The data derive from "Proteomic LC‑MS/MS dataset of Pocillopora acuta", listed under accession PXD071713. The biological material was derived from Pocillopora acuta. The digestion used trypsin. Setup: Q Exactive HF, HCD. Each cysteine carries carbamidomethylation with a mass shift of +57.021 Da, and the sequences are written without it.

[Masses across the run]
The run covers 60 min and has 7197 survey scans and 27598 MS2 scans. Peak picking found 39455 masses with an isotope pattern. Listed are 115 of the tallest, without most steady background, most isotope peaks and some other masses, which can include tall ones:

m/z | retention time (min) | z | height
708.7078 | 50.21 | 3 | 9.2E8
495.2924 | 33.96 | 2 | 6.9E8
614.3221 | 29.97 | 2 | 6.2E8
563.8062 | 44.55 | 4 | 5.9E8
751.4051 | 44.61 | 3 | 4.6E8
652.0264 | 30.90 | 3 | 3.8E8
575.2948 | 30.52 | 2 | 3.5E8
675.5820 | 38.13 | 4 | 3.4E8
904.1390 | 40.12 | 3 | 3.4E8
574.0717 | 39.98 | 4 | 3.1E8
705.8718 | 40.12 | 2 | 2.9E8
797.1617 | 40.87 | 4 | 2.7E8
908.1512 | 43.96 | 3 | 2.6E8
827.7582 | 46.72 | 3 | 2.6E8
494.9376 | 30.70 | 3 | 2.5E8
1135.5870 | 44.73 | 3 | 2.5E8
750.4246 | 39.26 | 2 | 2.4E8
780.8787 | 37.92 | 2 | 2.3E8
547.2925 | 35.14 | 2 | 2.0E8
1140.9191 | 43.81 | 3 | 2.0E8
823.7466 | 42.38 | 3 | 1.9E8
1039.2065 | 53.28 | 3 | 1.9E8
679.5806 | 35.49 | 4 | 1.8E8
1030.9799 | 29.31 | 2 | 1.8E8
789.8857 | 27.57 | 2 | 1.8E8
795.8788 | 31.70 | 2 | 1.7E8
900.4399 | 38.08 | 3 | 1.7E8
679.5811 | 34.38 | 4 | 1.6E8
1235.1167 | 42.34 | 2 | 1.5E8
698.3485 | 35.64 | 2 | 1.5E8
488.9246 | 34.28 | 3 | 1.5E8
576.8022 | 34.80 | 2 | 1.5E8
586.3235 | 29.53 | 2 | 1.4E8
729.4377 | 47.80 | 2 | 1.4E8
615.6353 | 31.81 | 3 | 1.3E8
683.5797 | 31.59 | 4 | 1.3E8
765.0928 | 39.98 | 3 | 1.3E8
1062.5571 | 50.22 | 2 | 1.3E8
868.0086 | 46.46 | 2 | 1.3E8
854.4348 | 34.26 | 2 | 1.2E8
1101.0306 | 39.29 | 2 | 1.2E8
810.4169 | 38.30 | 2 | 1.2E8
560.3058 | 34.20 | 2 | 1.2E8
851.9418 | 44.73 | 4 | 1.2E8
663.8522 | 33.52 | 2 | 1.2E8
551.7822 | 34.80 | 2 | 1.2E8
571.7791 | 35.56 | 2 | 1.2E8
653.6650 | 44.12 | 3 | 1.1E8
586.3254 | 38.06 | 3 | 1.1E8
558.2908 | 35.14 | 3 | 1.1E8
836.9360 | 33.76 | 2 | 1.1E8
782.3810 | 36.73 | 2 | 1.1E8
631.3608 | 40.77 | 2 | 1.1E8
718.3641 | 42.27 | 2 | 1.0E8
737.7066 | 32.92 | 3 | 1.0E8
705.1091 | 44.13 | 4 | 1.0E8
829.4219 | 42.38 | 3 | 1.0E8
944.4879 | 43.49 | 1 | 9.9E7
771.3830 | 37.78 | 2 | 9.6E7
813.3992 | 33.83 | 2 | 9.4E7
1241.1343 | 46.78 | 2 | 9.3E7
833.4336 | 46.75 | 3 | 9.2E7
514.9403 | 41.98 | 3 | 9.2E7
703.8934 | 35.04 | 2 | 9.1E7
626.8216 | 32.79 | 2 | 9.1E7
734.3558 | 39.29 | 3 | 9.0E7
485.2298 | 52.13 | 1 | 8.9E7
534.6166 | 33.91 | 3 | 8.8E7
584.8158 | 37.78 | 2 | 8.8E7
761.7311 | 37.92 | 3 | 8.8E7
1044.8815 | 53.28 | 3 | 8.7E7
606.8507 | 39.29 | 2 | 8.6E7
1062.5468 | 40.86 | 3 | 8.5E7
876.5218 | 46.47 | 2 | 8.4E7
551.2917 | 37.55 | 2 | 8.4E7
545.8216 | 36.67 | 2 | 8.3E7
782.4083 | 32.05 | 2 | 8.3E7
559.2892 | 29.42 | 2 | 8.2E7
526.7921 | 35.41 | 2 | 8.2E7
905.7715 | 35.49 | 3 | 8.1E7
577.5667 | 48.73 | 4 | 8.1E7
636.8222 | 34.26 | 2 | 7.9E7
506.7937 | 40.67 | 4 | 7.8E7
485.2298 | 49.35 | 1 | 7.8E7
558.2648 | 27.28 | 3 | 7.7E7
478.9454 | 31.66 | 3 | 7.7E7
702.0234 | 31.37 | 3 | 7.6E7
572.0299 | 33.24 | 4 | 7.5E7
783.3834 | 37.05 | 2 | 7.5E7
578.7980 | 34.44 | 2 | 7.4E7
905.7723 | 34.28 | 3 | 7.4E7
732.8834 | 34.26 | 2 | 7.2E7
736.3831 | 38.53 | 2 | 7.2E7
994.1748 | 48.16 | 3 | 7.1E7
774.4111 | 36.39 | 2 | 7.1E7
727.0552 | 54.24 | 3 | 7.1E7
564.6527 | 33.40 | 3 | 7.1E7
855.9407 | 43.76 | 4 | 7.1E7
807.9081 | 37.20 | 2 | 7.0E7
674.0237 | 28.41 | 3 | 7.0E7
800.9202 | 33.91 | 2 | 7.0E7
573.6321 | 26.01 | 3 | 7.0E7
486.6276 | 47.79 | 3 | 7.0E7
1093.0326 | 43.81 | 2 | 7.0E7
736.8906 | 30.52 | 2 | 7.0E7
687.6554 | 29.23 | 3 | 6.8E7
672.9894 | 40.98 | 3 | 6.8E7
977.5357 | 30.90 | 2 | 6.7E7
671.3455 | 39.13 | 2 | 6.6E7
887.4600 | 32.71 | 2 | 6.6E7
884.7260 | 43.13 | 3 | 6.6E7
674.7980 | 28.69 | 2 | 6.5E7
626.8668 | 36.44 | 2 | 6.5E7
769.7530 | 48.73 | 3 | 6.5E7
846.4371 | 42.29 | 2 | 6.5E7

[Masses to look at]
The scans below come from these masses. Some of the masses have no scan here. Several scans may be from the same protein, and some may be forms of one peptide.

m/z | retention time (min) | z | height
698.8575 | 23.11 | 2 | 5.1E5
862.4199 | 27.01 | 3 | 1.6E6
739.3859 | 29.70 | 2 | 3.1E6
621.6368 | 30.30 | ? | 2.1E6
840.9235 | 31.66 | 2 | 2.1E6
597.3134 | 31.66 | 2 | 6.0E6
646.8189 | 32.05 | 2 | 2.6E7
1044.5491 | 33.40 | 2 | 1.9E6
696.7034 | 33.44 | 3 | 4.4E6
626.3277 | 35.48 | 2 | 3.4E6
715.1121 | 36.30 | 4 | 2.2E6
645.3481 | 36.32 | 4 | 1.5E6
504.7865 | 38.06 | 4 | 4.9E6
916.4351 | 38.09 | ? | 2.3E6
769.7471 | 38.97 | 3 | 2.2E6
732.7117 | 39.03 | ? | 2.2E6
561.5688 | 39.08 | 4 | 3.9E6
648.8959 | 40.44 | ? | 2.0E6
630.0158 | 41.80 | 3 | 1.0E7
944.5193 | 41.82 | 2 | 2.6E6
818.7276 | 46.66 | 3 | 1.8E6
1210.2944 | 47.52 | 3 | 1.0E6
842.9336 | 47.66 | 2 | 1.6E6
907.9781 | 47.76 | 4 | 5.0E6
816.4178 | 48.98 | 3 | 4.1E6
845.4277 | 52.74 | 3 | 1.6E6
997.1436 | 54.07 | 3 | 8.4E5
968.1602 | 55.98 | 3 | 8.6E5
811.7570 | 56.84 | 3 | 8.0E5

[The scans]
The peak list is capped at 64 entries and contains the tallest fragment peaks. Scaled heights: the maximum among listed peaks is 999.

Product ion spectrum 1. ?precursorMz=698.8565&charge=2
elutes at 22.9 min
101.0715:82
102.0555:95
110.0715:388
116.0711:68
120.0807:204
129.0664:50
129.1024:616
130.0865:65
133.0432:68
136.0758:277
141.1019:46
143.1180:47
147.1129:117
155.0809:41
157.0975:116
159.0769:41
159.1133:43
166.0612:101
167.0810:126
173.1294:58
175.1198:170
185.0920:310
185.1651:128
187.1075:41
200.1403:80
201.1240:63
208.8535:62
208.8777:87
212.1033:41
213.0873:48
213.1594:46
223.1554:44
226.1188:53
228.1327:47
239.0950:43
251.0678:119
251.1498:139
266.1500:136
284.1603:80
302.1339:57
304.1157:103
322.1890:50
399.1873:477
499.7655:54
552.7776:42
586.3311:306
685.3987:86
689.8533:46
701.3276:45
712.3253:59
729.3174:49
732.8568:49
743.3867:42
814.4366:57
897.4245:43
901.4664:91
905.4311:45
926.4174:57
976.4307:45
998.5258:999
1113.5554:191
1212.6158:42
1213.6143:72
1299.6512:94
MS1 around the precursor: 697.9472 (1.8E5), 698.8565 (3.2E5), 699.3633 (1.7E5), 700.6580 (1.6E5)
Likeliest peptide: PSVDPSEVPSVQR - 0.99
Ion assignments: {"101.0715": "imm(Q)", "102.0555": "imm(E)", "157.0975": "a2", "159.1133": "int. SV-CO", "167.0810": "b2-H2O", "175.1198": "y1", "185.0920": "b2", "187.1075": "int. SV", "200.1403": "int. VQ-CO", "213.0873": "int. DP", "228.1327": "int. VQ", "266.1500": "b3-H2O", "284.1603": "b3", "302.1339": "int. SVD", "399.1873": "b4", "499.7655": "y9^2+", "586.3311": "y5", "685.3987": "y6", "689.8533": "prec-H2O^2+", "814.4366": "y7", "901.4664": "y8", "998.5258": "y9", "1113.5554": "y10", "1212.6158": "y11", "1299.6512": "y12"}

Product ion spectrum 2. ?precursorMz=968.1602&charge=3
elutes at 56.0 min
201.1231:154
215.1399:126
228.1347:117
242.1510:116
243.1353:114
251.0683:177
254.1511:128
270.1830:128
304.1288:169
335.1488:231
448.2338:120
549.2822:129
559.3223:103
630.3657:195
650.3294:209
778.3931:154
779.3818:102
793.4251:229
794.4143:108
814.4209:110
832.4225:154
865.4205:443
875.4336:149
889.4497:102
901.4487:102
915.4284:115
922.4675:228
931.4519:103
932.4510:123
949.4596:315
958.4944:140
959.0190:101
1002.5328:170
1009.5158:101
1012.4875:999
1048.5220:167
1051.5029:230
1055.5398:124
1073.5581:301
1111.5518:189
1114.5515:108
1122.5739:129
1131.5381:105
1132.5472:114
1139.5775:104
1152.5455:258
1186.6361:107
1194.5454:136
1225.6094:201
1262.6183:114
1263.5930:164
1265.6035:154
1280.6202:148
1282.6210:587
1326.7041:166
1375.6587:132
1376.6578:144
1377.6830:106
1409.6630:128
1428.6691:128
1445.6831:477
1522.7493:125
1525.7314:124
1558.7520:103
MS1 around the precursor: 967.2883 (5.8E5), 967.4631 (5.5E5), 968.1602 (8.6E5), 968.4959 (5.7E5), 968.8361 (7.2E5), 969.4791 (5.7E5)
Likeliest peptide: LGFTQADVGLALGTLYGNVFSQTTICR - 0.99
Ion assignments: {"215.1399": "int. TL", "242.1510": "int. GLA", "335.1488": "y2", "448.2338": "y3", "549.2822": "y4", "650.3294": "y5", "778.3931": "y6", "814.4209": "b8-H2O", "832.4225": "b8", "865.4205": "y7", "889.4497": "b9", "1002.5328": "b10", "1012.4875": "y8", "1055.5398": "b11-H2O", "1073.5581": "b11", "1111.5518": "y9", "1186.6361": "b12", "1225.6094": "y10", "1265.6035": "y11-NH3", "1282.6210": "y11", "1326.7041": "b14-H2O", "1428.6691": "y12-NH3", "1445.6831": "y12", "1558.7520": "y13"}
Looks chimeric with: GVLACLDGYMNIALEQTEEYANGQLK (3+), giving b3 270.1830, y5 559.3223, y7 793.4251, y8 922.4675, y9 1051.5029, y11 1280.6202, y12 1409.6630

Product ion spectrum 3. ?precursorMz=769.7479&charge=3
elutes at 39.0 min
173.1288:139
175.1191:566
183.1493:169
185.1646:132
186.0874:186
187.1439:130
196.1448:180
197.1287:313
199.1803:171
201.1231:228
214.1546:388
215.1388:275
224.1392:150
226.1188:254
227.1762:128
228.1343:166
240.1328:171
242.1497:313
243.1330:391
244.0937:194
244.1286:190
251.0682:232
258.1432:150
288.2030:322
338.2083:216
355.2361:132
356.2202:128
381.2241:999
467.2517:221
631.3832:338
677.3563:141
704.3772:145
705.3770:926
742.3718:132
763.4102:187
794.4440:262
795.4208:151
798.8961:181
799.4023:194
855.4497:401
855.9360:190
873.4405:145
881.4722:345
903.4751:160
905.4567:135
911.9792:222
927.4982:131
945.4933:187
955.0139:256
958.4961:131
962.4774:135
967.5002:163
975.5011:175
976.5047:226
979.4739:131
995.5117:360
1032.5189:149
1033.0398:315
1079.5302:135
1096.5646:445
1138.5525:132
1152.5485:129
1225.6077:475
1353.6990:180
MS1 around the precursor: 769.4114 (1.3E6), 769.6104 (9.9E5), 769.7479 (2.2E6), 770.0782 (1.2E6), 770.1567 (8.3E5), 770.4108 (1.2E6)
Likeliest peptide: QLLELLNEKETNSYTLEIR picked at isotope +1 - 0.99
Ion assignments: {"175.1191": "y1", "187.1439": "int. TL-CO", "197.1287": "int. TL-H2O", "199.1803": "int. LL-CO", "214.1546": "a2", "215.1388": "int. TL", "224.1392": "b2-H2O", "227.1762": "int. LL", "228.1343": "int. LN", "240.1328": "int. EK-H2O", "242.1497": "b2", "243.1330": "int. LE", "244.0937": "int. NE", "258.1432": "int. EK", "288.2030": "y2", "338.2083": "b3-NH3", "355.2361": "b3", "356.2202": "int. LLE", "467.2517": "b4-NH3", "631.3832": "y5", "677.3563": "y11^2+", "704.3772": "b12-H2O^2+", "763.4102": "prec-H2O^3+", "794.4440": "y6", "798.8961": "y13^2+", "799.4023": "y13^2+ 13C", "855.4497": "y14^2+", "881.4722": "y7", "903.4751": "y15-NH3^2+", "911.9792": "y15^2+", "945.4933": "b16^2+", "967.5002": "y16-H2O^2+", "976.5047": "y16^2+", "995.5117": "y8", "1033.0398": "y17^2+", "1079.5302": "y9-NH3", "1096.5646": "y9", "1225.6077": "y10", "1353.6990": "y11"}

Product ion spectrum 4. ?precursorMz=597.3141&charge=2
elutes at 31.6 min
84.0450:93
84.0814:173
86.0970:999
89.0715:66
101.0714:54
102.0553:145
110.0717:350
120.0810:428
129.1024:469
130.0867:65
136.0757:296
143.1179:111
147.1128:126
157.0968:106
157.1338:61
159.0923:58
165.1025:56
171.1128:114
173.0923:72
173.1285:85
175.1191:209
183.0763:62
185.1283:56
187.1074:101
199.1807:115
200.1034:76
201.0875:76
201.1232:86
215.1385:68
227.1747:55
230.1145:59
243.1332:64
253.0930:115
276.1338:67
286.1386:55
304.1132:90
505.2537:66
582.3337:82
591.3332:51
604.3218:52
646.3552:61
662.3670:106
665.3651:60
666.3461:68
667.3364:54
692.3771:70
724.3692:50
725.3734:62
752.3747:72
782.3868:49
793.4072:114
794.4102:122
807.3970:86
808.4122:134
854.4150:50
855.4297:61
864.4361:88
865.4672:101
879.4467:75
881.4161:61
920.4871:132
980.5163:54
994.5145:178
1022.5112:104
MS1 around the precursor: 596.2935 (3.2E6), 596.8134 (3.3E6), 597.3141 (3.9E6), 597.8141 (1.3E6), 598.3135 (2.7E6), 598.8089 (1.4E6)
Likeliest peptide: AQESLETFIR - 0.65; alternatively VASAAMAMLTAR picked at isotope +1 - 0.05; alternatively none of these - 0.30
More than one peptide fits the precursor and some of the fragments.
Ion assignments (top candidate): {"84.0450": "imm(E-H2O)", "86.0970": "imm(L/I)", "101.0714": "imm(Q)", "102.0553": "imm(E)", "120.0810": "imm(F)", "175.1191": "y1", "183.0763": "b2-NH3", "200.1034": "b2", "665.3651": "y5", "865.4672": "y7", "994.5145": "y8"}

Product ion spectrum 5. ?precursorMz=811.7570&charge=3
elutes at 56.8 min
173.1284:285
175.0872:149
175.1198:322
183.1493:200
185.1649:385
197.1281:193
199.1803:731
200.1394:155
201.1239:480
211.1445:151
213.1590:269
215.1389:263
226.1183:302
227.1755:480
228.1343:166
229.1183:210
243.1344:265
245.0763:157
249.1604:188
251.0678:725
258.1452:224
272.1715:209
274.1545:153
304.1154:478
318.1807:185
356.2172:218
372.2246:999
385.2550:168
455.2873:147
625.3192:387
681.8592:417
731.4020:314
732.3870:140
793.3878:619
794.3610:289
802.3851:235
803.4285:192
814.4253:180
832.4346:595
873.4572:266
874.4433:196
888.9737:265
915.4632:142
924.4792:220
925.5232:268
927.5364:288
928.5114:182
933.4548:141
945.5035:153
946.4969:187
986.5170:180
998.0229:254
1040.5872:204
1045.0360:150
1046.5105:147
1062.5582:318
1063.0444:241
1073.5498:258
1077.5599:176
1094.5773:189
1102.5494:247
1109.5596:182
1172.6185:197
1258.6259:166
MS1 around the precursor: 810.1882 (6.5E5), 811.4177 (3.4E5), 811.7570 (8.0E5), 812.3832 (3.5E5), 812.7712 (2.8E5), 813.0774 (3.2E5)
Likeliest peptide: ILEIVDELDSMVSIECVIPQK picked at isotope +3 - 0.90
Ion assignments: {"199.1803": "a2", "227.1755": "b2", "258.1452": "y2-NH3", "356.2172": "b3", "372.2246": "y3", "455.2873": "int. LEIV", "873.4572": "y7", "874.4433": "y15^2+", "925.5232": "b8", "986.5170": "y8", "1073.5498": "y9", "1102.5494": "y19^2+", "1109.5596": "b10-H2O", "1172.6185": "y10", "1258.6259": "b11"}

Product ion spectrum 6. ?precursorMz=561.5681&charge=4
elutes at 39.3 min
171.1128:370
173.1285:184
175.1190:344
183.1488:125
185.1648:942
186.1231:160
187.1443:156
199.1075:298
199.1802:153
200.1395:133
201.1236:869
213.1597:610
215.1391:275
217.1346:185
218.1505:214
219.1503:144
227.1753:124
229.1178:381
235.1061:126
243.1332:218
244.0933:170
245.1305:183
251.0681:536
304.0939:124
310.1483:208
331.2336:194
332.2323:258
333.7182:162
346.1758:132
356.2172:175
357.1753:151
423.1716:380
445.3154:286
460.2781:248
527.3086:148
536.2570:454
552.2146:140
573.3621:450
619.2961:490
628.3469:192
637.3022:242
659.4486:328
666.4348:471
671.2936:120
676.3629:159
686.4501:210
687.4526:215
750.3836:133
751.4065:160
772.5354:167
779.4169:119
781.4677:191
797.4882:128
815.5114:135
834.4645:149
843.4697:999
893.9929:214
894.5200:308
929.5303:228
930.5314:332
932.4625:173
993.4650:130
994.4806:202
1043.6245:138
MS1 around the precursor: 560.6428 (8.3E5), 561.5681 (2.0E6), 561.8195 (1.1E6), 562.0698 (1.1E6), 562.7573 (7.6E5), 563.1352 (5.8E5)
Likeliest peptide: IVFPTPSDEDKELITIIGKK - 0.90
Ion assignments: {"185.1648": "a2", "213.1597": "b2", "332.2323": "y3", "346.1758": "int. FPT", "356.2172": "int. ELI", "445.3154": "y4", "659.4486": "y6", "772.5354": "y7", "834.4645": "y15-H2O^2+", "843.4697": "y15^2+", "893.9929": "y16^2+"}
Looks chimeric with: HNGNLTLDQIIEIAK (3+), giving y2 218.1505, y3 331.2336, y4 460.2781, b5 536.2570, y5 573.3621, y6 686.4501, y8 929.5303

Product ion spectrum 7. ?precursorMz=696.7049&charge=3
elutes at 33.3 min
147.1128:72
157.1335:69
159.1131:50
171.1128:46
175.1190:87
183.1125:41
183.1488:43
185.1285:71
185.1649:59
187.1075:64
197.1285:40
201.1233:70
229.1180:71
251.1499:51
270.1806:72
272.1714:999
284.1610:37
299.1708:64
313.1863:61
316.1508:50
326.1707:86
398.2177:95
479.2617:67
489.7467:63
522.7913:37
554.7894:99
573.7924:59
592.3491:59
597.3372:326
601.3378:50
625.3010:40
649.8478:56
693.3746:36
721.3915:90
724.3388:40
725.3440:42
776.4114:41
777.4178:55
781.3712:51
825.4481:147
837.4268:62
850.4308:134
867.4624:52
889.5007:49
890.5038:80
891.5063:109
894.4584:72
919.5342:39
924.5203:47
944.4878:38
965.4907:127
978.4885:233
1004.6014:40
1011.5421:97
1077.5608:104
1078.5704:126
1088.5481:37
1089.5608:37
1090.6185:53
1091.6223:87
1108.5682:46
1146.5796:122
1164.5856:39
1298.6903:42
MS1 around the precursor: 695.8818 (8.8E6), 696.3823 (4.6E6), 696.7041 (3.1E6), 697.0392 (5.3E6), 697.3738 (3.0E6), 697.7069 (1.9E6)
Likeliest peptide: IVHELEEQVSVEVPIDPR - 0.99
Ion assignments: {"159.1131": "int. VS-CO", "175.1190": "y1", "185.1649": "a2", "187.1075": "int. VS", "197.1285": "int. VP", "201.1233": "int. VE-CO", "229.1180": "int. VE", "272.1714": "y2", "299.1708": "y5^2+", "316.1508": "int. SVE", "326.1707": "int. EVP", "479.2617": "b4", "489.7467": "b8^2+", "573.7924": "b10-H2O^2+", "592.3491": "b5", "597.3372": "y5", "721.3915": "b6", "825.4481": "y7", "850.4308": "b7", "924.5203": "y8", "978.4885": "b8", "1011.5421": "y9", "1077.5608": "b9", "1078.5704": "b9 13C", "1146.5796": "b10-H2O", "1164.5856": "b10"}

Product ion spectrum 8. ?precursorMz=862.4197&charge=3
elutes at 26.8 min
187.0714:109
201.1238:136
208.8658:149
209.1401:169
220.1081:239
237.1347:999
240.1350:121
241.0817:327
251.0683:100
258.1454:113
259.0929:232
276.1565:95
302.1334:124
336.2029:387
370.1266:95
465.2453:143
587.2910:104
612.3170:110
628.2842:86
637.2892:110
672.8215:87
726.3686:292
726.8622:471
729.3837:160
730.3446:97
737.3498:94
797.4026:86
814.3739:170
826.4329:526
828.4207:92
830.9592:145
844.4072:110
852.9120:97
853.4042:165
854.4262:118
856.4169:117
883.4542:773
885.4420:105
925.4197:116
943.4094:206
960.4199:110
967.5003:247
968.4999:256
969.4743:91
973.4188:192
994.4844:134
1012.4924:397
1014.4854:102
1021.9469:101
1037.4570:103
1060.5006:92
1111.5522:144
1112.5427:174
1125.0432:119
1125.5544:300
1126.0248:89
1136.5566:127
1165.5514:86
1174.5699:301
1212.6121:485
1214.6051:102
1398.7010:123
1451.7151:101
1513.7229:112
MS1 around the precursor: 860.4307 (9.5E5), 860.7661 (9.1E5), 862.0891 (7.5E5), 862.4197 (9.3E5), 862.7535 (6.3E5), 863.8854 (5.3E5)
Likeliest peptide: VHVEFSDEKDSVSLEGPPQEVEK picked at isotope +1 - 0.99
Ion assignments: {"187.0714": "int. EG", "201.1238": "int. SL", "209.1401": "a2", "237.1347": "b2", "258.1454": "y2-H2O", "276.1565": "y2", "302.1334": "int. DSV", "336.2029": "b3", "465.2453": "b4", "612.3170": "b5", "628.2842": "b11-H2O^2+", "637.2892": "b11^2+", "729.3837": "y6", "730.3446": "b13^2+", "814.3739": "b7", "826.4329": "y7", "856.4169": "prec-NH3^3+", "883.4542": "y8", "925.4197": "b8-H2O", "943.4094": "b8", "994.4844": "y9-H2O", "1012.4924": "y9", "1060.5006": "y19^2+", "1125.0432": "y20^2+", "1125.5544": "y20^2+ 13C", "1165.5514": "y21-H2O^2+", "1174.5699": "y21^2+", "1212.6121": "y11", "1398.7010": "y13", "1513.7229": "y14"}

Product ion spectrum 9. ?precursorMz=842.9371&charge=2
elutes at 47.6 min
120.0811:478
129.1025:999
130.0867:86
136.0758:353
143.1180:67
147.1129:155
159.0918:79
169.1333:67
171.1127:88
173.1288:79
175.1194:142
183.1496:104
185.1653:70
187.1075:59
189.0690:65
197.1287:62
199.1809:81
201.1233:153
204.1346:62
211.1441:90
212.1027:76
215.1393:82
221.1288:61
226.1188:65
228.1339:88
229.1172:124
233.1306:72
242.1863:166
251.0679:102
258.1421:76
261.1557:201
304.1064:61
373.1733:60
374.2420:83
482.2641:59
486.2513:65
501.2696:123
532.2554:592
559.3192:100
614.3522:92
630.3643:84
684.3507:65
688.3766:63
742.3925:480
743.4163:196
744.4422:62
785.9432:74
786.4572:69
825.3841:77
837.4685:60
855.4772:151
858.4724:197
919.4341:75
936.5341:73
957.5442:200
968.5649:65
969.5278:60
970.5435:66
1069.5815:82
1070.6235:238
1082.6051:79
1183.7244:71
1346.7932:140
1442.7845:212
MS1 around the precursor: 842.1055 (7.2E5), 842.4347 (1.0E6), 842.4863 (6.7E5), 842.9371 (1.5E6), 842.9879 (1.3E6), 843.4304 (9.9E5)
Likeliest peptide: GMIDWNLLPLPCQK - 0.90
Ion assignments: {"129.1025": "y1-H2O", "130.0867": "y1-NH3", "147.1129": "y1", "159.0918": "imm(W)", "189.0690": "b2", "258.1421": "y2-NH3", "532.2554": "y4", "742.3925": "y6", "855.4772": "y7", "968.5649": "y8", "1082.6051": "y9"}

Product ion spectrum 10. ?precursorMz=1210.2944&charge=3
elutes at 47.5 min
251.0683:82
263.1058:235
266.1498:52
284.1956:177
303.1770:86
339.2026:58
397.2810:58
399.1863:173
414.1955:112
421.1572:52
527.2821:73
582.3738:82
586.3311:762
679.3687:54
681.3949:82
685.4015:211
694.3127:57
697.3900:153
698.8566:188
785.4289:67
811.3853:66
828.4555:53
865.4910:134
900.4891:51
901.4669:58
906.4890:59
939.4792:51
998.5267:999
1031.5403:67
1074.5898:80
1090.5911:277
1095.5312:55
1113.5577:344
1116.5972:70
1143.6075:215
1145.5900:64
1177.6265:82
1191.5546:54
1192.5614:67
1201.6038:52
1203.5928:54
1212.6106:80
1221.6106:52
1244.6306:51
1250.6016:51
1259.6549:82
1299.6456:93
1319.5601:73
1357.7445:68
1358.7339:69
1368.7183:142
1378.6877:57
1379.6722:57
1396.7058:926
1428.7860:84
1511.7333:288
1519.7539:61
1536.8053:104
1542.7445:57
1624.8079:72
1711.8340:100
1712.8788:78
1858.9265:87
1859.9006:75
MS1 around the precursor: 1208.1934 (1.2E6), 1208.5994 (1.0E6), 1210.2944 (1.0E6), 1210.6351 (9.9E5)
Compared with scan 1, this peptide measures about 2232.16 Da heavier. Recurring here: scan 1's y5, y6, y8, y9, y10, y11 and y12.
Likeliest peptide: AVILGQDPAPQPGLATGLAFSLDPSVDPSEVPSVQR - 0.99
Ion assignments: {"266.1498": "int. PAP", "284.1956": "b3", "303.1770": "y2", "339.2026": "int. PGLA", "397.2810": "b4", "399.1863": "int. DPSV", "414.1955": "int. LGQD", "586.3311": "y5", "679.3687": "b7-H2O", "685.4015": "y6", "697.3900": "b7", "698.8566": "y13^2+", "865.4910": "b9", "901.4669": "y8", "998.5267": "y9", "1090.5911": "b11", "1095.5312": "y10-H2O", "1113.5577": "y10", "1212.6106": "y11", "1221.6106": "y24^2+", "1299.6456": "y12", "1357.7445": "b14", "1378.6877": "y13-H2O", "1379.6722": "y13-NH3", "1396.7058": "y13", "1428.7860": "b15", "1511.7333": "y14", "1624.8079": "y15", "1711.8340": "y16", "1858.9265": "y17"}

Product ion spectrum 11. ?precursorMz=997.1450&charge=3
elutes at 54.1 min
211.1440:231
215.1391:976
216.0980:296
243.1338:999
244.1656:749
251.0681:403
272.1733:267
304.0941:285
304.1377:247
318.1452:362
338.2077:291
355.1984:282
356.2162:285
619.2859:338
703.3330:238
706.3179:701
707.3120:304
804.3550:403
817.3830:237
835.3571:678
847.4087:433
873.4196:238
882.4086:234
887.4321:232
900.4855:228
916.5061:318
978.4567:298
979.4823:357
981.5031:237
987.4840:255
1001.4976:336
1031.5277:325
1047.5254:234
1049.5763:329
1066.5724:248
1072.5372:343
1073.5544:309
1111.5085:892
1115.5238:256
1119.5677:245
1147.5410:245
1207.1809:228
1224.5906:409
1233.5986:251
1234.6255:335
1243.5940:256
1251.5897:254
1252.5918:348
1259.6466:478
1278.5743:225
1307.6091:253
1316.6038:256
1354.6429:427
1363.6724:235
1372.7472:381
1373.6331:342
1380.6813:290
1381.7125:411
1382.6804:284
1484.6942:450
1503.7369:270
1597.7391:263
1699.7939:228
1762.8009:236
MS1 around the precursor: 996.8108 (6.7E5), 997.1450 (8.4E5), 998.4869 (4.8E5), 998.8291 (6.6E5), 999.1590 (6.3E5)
Likeliest peptide: ELLETATYETHTLMEILYESSCQPK picked at isotope +3 - 0.99
Ion assignments: {"215.1391": "a2", "243.1338": "b2", "244.1656": "y2", "338.2077": "b3-H2O", "355.1984": "y3-NH3", "356.2162": "b3", "619.2859": "y5", "706.3179": "y6", "817.3830": "b14^2+", "835.3571": "y7", "1111.5085": "y9", "1224.5906": "y10", "1251.5897": "y21^2+", "1307.6091": "y22-NH3^2+", "1484.6942": "y12", "1597.7391": "y13", "1762.8009": "b15"}

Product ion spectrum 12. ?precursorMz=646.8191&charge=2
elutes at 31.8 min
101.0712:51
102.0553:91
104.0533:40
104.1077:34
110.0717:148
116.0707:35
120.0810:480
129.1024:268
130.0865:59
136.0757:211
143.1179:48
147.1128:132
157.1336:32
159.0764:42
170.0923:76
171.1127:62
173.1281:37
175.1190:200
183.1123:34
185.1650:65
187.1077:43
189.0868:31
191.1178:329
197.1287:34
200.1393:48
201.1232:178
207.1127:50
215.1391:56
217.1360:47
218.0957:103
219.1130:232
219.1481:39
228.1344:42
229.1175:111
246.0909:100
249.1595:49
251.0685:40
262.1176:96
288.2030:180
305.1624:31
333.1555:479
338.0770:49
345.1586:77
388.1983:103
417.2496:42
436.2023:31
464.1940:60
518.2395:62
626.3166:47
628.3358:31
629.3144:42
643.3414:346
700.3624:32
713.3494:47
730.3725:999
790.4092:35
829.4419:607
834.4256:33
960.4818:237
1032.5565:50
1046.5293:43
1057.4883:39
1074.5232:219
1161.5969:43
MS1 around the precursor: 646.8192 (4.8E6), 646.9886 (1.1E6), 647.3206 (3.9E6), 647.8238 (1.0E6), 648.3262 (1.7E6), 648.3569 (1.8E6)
Likeliest peptide: AFNMVSPEELR - 0.99
Ion assignments: {"102.0553": "imm(E)", "104.0533": "imm(M)", "120.0810": "imm(F)", "175.1190": "y1", "187.1077": "int. VS", "191.1178": "a2", "218.0957": "int. NM-CO", "219.1130": "b2", "246.0909": "int. NM", "262.1176": "int. FN", "288.2030": "y2", "305.1624": "a3", "333.1555": "b3", "345.1586": "int. NMV", "417.2496": "y3", "436.2023": "a4", "464.1940": "b4", "626.3166": "y5-NH3", "643.3414": "y5", "713.3494": "y6-NH3", "730.3725": "y6", "829.4419": "y7", "960.4818": "y8", "1057.4883": "y9-NH3", "1074.5232": "y9"}

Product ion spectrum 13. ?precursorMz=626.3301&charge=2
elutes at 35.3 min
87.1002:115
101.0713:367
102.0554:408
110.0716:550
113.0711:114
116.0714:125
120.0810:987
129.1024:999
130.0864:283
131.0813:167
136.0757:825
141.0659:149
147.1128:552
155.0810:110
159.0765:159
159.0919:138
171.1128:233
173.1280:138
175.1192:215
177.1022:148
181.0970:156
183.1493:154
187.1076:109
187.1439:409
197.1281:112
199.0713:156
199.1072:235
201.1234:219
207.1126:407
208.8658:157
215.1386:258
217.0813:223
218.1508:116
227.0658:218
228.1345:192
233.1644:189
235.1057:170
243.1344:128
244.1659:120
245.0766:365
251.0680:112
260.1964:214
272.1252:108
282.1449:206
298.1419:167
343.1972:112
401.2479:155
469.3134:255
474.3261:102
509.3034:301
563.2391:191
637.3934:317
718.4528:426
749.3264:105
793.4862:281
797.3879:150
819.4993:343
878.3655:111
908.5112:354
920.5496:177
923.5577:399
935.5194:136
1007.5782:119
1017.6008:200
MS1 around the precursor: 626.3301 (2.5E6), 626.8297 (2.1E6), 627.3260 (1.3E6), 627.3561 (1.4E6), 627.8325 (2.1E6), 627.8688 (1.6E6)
Likeliest peptide: EDVDGVYTLLK - 0.99
Ion assignments: {"102.0554": "a1", "129.1024": "y1-H2O", "130.0864": "y1-NH3", "136.0757": "imm(Y)", "147.1128": "y1", "217.0813": "a2", "227.0658": "b2-H2O", "245.0766": "b2", "260.1964": "y2", "272.1252": "int. VDG", "474.3261": "y4", "637.3934": "y5", "718.4528": "y6-H2O", "793.4862": "y7", "908.5112": "y8", "1007.5782": "y9"}

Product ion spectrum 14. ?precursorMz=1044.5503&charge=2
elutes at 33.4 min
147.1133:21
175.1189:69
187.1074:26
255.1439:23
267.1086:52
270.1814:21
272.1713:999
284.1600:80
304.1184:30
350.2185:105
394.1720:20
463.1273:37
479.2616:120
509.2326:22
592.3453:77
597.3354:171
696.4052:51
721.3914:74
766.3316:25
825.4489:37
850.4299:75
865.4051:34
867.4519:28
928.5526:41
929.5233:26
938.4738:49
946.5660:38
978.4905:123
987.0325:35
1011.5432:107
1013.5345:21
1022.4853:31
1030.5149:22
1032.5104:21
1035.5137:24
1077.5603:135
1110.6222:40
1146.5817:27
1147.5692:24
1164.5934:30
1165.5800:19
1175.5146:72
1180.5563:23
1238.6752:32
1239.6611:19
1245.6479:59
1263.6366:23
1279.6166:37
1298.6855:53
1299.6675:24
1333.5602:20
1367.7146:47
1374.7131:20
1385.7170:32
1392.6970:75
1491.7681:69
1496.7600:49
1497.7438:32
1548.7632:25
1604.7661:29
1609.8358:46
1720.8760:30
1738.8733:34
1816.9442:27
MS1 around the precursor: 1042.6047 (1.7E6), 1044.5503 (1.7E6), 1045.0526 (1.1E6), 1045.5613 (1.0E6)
The same neutral mass as scan 7, at another charge and at about the same time. Recurring here: scan 7's b8, b9, b10, y1, y2, y5, y7 and y9.
Likeliest peptide: IVHELEEQVSVEVPIDPR - 0.99
Ion assignments: {"175.1189": "y1", "187.1074": "int. VS", "255.1439": "y2-NH3", "267.1086": "int. HE", "272.1713": "y2", "350.2185": "b3", "479.2616": "b4", "509.2326": "int. HELE", "592.3453": "b5", "597.3354": "y5", "696.4052": "y6", "721.3914": "b6", "825.4489": "y7", "850.4299": "b7", "938.4738": "y16^2+", "978.4905": "b8", "1011.5432": "y9", "1077.5603": "b9", "1110.6222": "y10", "1146.5817": "b10-H2O", "1147.5692": "b10-NH3", "1164.5934": "b10", "1238.6752": "y11", "1245.6479": "b11-H2O", "1367.7146": "y12", "1392.6970": "b12", "1491.7681": "b13", "1496.7600": "y13", "1609.8358": "y14", "1720.8760": "y15-H2O", "1738.8733": "y15", "1816.9442": "b16"}

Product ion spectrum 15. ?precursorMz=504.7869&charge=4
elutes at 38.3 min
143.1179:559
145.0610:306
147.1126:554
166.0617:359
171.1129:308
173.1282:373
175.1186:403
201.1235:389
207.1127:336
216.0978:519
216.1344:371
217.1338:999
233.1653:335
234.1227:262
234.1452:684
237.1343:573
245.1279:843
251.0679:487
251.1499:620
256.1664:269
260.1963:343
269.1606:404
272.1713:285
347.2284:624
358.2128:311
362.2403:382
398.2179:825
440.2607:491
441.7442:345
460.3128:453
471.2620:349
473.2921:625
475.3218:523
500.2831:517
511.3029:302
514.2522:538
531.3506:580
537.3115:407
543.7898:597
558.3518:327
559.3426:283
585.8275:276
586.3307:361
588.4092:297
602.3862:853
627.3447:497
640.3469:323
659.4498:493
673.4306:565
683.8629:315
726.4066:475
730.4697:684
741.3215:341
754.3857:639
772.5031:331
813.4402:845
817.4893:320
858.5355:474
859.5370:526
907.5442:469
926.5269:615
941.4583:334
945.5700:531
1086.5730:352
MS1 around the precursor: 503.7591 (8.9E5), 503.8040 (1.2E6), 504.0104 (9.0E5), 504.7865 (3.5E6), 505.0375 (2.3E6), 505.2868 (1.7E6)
Likeliest peptide: no confident match

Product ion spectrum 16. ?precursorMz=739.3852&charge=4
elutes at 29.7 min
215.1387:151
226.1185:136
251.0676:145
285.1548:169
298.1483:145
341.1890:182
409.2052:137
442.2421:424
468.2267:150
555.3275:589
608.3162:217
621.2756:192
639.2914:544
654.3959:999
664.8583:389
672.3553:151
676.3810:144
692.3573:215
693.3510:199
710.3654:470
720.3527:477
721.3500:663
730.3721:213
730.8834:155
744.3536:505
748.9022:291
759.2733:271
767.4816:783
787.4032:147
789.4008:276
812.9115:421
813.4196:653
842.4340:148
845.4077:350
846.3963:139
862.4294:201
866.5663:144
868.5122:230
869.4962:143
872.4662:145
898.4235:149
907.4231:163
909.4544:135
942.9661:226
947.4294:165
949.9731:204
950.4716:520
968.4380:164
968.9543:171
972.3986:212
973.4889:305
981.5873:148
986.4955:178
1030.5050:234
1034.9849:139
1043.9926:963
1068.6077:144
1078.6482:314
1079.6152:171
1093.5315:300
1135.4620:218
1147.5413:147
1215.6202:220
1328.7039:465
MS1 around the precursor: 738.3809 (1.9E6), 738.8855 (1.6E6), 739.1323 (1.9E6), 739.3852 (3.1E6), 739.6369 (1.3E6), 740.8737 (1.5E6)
Likeliest peptide: IREETDTKIELPAEGSDSDVIVITGHK picked at isotope +2 - 0.99
Ion assignments: {"215.1387": "int. IT", "341.1890": "y3", "442.2421": "y4", "555.3275": "y5", "608.3162": "b10^2+", "654.3959": "y6", "664.8583": "b11^2+", "720.3527": "y14-NH3^2+", "744.3536": "b6", "748.9022": "b13^2+", "767.4816": "y7", "812.9115": "y16^2+", "813.4196": "b14^2+", "845.4077": "b7", "942.9661": "b17^2+", "973.4889": "b8", "981.5873": "y9", "986.4955": "b18^2+", "1034.9849": "b19-H2O^2+", "1043.9926": "b19^2+", "1068.6077": "y10", "1093.5315": "b20^2+", "1215.6202": "b10", "1328.7039": "b11"}

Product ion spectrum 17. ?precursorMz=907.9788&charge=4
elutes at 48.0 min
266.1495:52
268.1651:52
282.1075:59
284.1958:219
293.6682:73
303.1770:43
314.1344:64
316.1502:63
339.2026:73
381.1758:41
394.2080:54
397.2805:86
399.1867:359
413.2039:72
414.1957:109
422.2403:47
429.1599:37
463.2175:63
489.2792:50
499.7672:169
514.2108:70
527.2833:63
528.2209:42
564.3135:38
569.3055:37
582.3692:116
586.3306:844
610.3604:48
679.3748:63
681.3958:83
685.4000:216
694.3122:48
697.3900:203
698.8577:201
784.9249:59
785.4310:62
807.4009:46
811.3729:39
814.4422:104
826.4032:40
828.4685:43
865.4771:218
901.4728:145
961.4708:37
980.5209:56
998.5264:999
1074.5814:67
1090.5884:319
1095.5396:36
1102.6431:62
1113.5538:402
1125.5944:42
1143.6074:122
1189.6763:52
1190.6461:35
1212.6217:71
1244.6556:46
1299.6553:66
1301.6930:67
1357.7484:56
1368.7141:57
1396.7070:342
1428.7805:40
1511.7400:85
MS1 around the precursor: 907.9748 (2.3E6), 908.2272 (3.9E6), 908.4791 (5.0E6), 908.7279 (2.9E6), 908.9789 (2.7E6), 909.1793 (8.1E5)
Same neutral mass as scan 10, in a different charge state and at about the same time. Recurring here: that scan's y8, y9, y10, y11, y12, y13, y13^2+ and y14.
Likeliest peptide: AVILGQDPAPQPGLATGLAFSLDPSVDPSEVPSVQR - 0.99
Ion assignments: {"266.1495": "int. PAP", "268.1651": "int. PGL", "284.1958": "b3", "293.6682": "y5^2+", "303.1770": "y2", "314.1344": "int. PSE", "316.1502": "int. SLD", "339.2026": "int. PGLA", "381.1758": "int. DPAP", "394.2080": "int. PAPQ", "397.2805": "b4", "399.1867": "int. DPSV", "413.2039": "int. SLDP", "414.1957": "int. LGQD", "429.1599": "int. DPSE", "463.2175": "int. FSLD", "489.2792": "y4", "499.7672": "y9^2+", "564.3135": "int. PQPGLA", "569.3055": "y5-NH3", "586.3306": "y5", "679.3748": "b7-H2O", "685.4000": "y6", "697.3900": "b7", "698.8577": "y13^2+", "814.4422": "y7", "865.4771": "b9", "901.4728": "y8", "980.5209": "y9-H2O", "998.5264": "y9", "1090.5884": "b11", "1095.5396": "y10-H2O", "1113.5538": "y10", "1212.6217": "y11", "1244.6556": "b13", "1299.6553": "y12", "1357.7484": "b14", "1396.7070": "y13", "1428.7805": "b15", "1511.7400": "y14"}

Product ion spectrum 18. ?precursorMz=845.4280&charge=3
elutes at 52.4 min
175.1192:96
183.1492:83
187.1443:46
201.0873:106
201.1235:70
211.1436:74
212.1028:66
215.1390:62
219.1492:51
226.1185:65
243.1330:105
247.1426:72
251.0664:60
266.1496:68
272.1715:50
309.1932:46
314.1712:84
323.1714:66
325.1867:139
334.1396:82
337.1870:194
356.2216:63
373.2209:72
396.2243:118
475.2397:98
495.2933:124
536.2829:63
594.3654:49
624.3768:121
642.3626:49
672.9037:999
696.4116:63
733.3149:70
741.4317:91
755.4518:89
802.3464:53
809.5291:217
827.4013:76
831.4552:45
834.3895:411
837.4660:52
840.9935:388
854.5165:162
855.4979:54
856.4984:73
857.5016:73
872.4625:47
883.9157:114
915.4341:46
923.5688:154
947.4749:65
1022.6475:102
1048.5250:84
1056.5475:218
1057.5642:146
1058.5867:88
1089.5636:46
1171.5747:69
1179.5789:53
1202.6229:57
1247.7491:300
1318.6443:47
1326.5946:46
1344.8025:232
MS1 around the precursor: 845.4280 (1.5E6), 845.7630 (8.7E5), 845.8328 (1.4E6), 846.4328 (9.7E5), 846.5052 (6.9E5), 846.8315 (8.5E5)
Likeliest peptide: not identified

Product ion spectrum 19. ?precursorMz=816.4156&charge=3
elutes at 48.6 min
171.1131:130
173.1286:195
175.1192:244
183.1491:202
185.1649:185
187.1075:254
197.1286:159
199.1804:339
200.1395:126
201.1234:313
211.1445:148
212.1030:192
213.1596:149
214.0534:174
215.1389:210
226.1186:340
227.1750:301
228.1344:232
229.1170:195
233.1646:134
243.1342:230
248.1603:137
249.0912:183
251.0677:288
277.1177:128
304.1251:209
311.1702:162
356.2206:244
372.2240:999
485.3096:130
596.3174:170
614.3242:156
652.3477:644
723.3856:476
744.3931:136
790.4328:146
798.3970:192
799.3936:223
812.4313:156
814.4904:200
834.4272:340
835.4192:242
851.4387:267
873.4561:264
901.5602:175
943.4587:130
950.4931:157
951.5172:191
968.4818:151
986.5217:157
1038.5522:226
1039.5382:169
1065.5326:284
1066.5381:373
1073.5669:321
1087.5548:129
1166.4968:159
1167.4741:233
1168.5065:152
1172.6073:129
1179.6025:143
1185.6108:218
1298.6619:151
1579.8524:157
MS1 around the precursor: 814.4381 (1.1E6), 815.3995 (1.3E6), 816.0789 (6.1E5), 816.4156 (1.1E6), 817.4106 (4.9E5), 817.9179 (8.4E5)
Likeliest peptide: ILEIVDELDSM[Oxidation]VSIECVIPQK picked at isotope +1 - 0.90
Ion assignments: {"199.1804": "a2", "227.1750": "b2", "356.2206": "b3", "372.2240": "y3", "485.3096": "y4", "744.3931": "y6", "812.4313": "b7", "873.4561": "y7", "986.5217": "y8", "1073.5669": "y9"}

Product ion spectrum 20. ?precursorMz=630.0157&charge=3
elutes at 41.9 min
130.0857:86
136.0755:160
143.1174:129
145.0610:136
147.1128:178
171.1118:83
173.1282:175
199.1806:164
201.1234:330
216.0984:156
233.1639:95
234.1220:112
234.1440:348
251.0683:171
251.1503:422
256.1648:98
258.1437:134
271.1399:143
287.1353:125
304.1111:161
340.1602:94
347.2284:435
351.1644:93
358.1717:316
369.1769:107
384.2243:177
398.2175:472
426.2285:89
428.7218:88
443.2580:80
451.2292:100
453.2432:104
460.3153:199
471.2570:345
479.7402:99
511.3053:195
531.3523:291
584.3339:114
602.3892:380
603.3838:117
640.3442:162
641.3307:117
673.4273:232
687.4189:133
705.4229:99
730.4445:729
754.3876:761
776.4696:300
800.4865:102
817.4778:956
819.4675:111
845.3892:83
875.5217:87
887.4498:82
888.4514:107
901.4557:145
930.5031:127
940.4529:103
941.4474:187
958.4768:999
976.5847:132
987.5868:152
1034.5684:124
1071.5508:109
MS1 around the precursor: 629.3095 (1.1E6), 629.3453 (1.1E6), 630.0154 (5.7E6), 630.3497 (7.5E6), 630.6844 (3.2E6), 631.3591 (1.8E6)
Likeliest peptide: LHFIENFGLSGAAAIISK - 0.99
Ion assignments: {"130.0857": "y1-NH3", "143.1174": "int. GL-CO", "145.0610": "int. SG", "147.1128": "y1", "171.1118": "int. GL", "173.1282": "int. LS-CO", "201.1234": "int. LS", "216.0984": "int. SGA", "234.1440": "y2", "251.1503": "b2", "256.1648": "int. AAI", "258.1437": "int. GLS", "271.1399": "int. GAAA", "287.1353": "int. SGAA", "347.2284": "y3", "398.2175": "b3", "451.2292": "b7^2+", "460.3153": "y4", "479.7402": "b8^2+", "511.3053": "b4", "531.3523": "y5", "602.3892": "y6", "640.3442": "b5", "673.4273": "y7", "730.4445": "y8", "754.3876": "b6", "817.4778": "y9", "901.4557": "b7", "940.4529": "b8-H2O", "941.4474": "b8-NH3", "958.4768": "b8", "987.5868": "y11", "1071.5508": "b9"}

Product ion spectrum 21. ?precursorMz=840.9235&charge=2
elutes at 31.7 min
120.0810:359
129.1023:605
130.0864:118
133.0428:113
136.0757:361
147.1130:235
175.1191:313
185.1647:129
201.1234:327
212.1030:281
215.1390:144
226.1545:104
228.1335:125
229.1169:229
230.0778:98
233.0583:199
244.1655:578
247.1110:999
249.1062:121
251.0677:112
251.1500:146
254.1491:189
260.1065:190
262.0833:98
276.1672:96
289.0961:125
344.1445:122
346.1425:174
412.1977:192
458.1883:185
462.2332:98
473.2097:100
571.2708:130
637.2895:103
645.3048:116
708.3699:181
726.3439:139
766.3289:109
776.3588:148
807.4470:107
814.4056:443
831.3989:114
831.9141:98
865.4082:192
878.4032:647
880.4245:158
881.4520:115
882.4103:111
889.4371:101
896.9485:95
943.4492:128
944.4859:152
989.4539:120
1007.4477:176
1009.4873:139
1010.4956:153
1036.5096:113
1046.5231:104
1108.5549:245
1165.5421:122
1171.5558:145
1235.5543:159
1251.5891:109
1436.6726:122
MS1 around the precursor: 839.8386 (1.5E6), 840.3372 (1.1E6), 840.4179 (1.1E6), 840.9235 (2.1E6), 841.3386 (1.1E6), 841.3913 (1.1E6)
Likeliest peptide: DLDNIVEGEVHVDPK picked at isotope +2 - 0.99
Ion assignments: {"129.1023": "y1-H2O", "130.0864": "y1-NH3", "147.1130": "y1", "201.1234": "a2", "226.1545": "y2-H2O", "229.1169": "b2", "244.1655": "y2", "344.1445": "b3", "458.1883": "b4", "571.2708": "b5", "831.3989": "prec-NH3^2+", "1009.4873": "y9", "1010.4956": "y9 13C", "1108.5549": "y10"}

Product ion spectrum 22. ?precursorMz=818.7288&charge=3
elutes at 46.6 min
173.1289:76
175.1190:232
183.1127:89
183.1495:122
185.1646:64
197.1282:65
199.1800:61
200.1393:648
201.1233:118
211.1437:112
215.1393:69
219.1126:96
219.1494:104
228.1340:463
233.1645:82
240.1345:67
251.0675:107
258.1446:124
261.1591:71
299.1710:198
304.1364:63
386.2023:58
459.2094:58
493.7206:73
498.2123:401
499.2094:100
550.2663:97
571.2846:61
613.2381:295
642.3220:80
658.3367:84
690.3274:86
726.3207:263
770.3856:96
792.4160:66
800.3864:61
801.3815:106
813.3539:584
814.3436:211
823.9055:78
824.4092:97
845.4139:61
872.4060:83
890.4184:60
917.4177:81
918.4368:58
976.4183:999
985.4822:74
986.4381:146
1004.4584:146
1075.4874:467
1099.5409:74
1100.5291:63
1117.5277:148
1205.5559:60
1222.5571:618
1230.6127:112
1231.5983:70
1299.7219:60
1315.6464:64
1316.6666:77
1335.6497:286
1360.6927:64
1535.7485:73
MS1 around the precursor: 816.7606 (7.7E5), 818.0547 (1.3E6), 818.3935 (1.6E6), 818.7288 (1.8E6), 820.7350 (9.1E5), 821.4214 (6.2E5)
Likeliest peptide: NIASGGAAGAM[Oxidation]SLLFVYSLDYCR picked at isotope +2 - 0.99
Ion assignments: {"173.1289": "int. SL-CO", "175.1190": "y1", "183.1127": "int. SL-H2O", "200.1393": "a2", "201.1233": "int. SL", "228.1340": "b2", "233.1645": "int. LF-CO", "261.1591": "int. LF", "299.1710": "b3", "386.2023": "b4", "498.2123": "y3", "571.2846": "b7", "613.2381": "y4", "642.3220": "b8", "726.3207": "y5", "770.3856": "b10", "813.3539": "y6", "917.4177": "b11", "976.4183": "y7", "986.4381": "b12-H2O", "1075.4874": "y8", "1117.5277": "b13", "1222.5571": "y9", "1230.6127": "b14", "1335.6497": "y10", "1535.7485": "y12"}

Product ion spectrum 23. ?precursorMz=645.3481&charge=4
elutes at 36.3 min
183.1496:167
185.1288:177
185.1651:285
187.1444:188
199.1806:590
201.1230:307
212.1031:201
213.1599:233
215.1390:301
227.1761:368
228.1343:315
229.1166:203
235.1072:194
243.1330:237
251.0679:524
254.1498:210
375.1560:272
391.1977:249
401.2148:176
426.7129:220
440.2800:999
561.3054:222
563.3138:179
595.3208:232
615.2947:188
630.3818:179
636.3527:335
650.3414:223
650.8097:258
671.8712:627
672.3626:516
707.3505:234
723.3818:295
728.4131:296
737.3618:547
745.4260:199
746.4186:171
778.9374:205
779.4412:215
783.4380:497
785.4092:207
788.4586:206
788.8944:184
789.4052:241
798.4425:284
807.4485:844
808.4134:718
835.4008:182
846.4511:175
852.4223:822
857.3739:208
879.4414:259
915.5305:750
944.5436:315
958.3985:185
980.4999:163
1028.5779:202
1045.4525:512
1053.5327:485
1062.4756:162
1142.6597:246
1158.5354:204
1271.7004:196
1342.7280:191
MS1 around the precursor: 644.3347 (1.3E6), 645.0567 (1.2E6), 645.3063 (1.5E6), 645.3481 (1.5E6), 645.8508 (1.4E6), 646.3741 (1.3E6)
Likeliest peptide: NPKPSAQEIGTLAENLGLDKEVVR - 0.90
Ion assignments: {"212.1031": "b2", "426.7129": "b8^2+", "563.3138": "y10-NH3^2+", "595.3208": "b6", "636.3527": "y11^2+", "671.8712": "y12^2+", "723.3818": "b7", "728.4131": "y13^2+", "745.4260": "y6", "778.9374": "y14^2+", "779.4412": "y14^2+ 13C", "798.4425": "y15-H2O^2+", "807.4485": "y15^2+", "835.4008": "b8-NH3", "852.4223": "b8", "915.5305": "y8", "1142.6597": "y10", "1271.7004": "y11", "1342.7280": "y12"}

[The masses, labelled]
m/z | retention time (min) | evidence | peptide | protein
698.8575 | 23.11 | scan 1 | PSVDPSEVPSVQR | Uracil-DNA glycosylase-like domain-containing protein (A0A3M6TH59)
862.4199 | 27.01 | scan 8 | VHVEFSDEKDSVSLEGPPQEVEK picked at isotope +1 | K Homology domain-containing protein (A0AAU9VSH4)
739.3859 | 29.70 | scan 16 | IREETDTKIELPAEGSDSDVIVITGHK picked at isotope +2 | K Homology domain-containing protein (A0AAU9VSH4)
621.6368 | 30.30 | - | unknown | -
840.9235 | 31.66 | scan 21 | DLDNIVEGEVHVDPK picked at isotope +2 | K Homology domain-containing protein (A0AAU9VSH4)
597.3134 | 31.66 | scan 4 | AQESLETFIR (uncertain) | K Homology domain-containing protein (A0AAU9VSH4), if the peptide is right
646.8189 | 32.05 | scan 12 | AFNMVSPEELR | Uracil-DNA glycosylase-like domain-containing protein (A0A3M6TH59)
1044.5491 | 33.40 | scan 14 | IVHELEEQVSVEVPIDPR | K Homology domain-containing protein (A0AAU9VSH4)
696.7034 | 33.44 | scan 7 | IVHELEEQVSVEVPIDPR | K Homology domain-containing protein (A0AAU9VSH4)
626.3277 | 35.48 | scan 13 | EDVDGVYTLLK | K Homology domain-containing protein (A0AAU9VSH4)
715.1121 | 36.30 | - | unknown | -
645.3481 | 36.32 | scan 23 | NPKPSAQEIGTLAENLGLDKEVVR | POU domain protein (A0A3M6U5D9)
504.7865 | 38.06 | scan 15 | unknown | -
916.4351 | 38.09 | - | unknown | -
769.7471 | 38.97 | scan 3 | QLLELLNEKETNSYTLEIR picked at isotope +1 | K Homology domain-containing protein (A0AAU9VSH4)
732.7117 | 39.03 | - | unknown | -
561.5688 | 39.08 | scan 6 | IVFPTPSDEDKELITIIGKK | K Homology domain-containing protein (A0AAU9VSH4)
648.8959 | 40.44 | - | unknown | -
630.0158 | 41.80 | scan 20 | LHFIENFGLSGAAAIISK | ADP/ATP translocase (A0A3M6UU20)
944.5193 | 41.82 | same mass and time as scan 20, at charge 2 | LHFIENFGLSGAAAIISK | ADP/ATP translocase (A0A3M6UU20)
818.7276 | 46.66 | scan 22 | NIASGGAAGAM[Oxidation]SLLFVYSLDYCR picked at isotope +2 | ADP/ATP translocase (A0A3M6UU20)
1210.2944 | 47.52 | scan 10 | AVILGQDPAPQPGLATGLAFSLDPSVDPSEVPSVQR | Uracil-DNA glycosylase-like domain-containing protein (A0A3M6TH59)
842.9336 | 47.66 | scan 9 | GMIDWNLLPLPCQK | Uracil-DNA glycosylase-like domain-containing protein (A0A3M6TH59)
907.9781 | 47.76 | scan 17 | AVILGQDPAPQPGLATGLAFSLDPSVDPSEVPSVQR | Uracil-DNA glycosylase-like domain-containing protein (A0A3M6TH59)
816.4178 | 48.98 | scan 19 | ILEIVDELDSM[Oxidation]VSIECVIPQK picked at isotope +1 | K Homology domain-containing protein (A0AAU9VSH4)
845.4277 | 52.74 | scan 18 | unknown | -
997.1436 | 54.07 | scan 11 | ELLETATYETHTLMEILYESSCQPK picked at isotope +3 | Uracil-DNA glycosylase-like domain-containing protein (A0A3M6TH59)
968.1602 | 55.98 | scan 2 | LGFTQADVGLALGTLYGNVFSQTTICR | POU domain protein (A0A3M6U5D9)
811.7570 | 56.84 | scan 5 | ILEIVDELDSMVSIECVIPQK picked at isotope +3 | K Homology domain-containing protein (A0AAU9VSH4)

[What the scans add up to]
- Scans 1, 9, 10, 11, 12 and 17: 5 peptides of Uracil-DNA glycosylase-like domain-containing protein (pdam_00009911, A0A3M6TH59, Pocillopora damicornis). These scans cover residues 34-58, 409-455 and 578-591 of its 619 residues.
- Scans 2 and 23: 2 peptides of POU domain protein (pdam_00001536, A0A3M6U5D9, Pocillopora damicornis). These scans cover residues 224-250 and 316-339 of its 394 residues.
- Scans 3, 5, 6, 7, 8, 13, 14, 16, 19 and 21: 8 peptides of K Homology domain-containing protein (PMEA_00017153, A0AAU9VSH4, Pocillopora meandrina). These scans cover residues 408-430, 572-582, 618-644, 726-744, 772-791, 807-821, 874-894 and 1129-1146 of its 1297 residues. Scan 4 may belong here too.
- Scans 20 and 22: 2 peptides of ADP/ATP translocase (pdam_00008238, A0A3M6UU20, Pocillopora damicornis). These scans cover residues 11-28 and 120-142 of its 308 residues.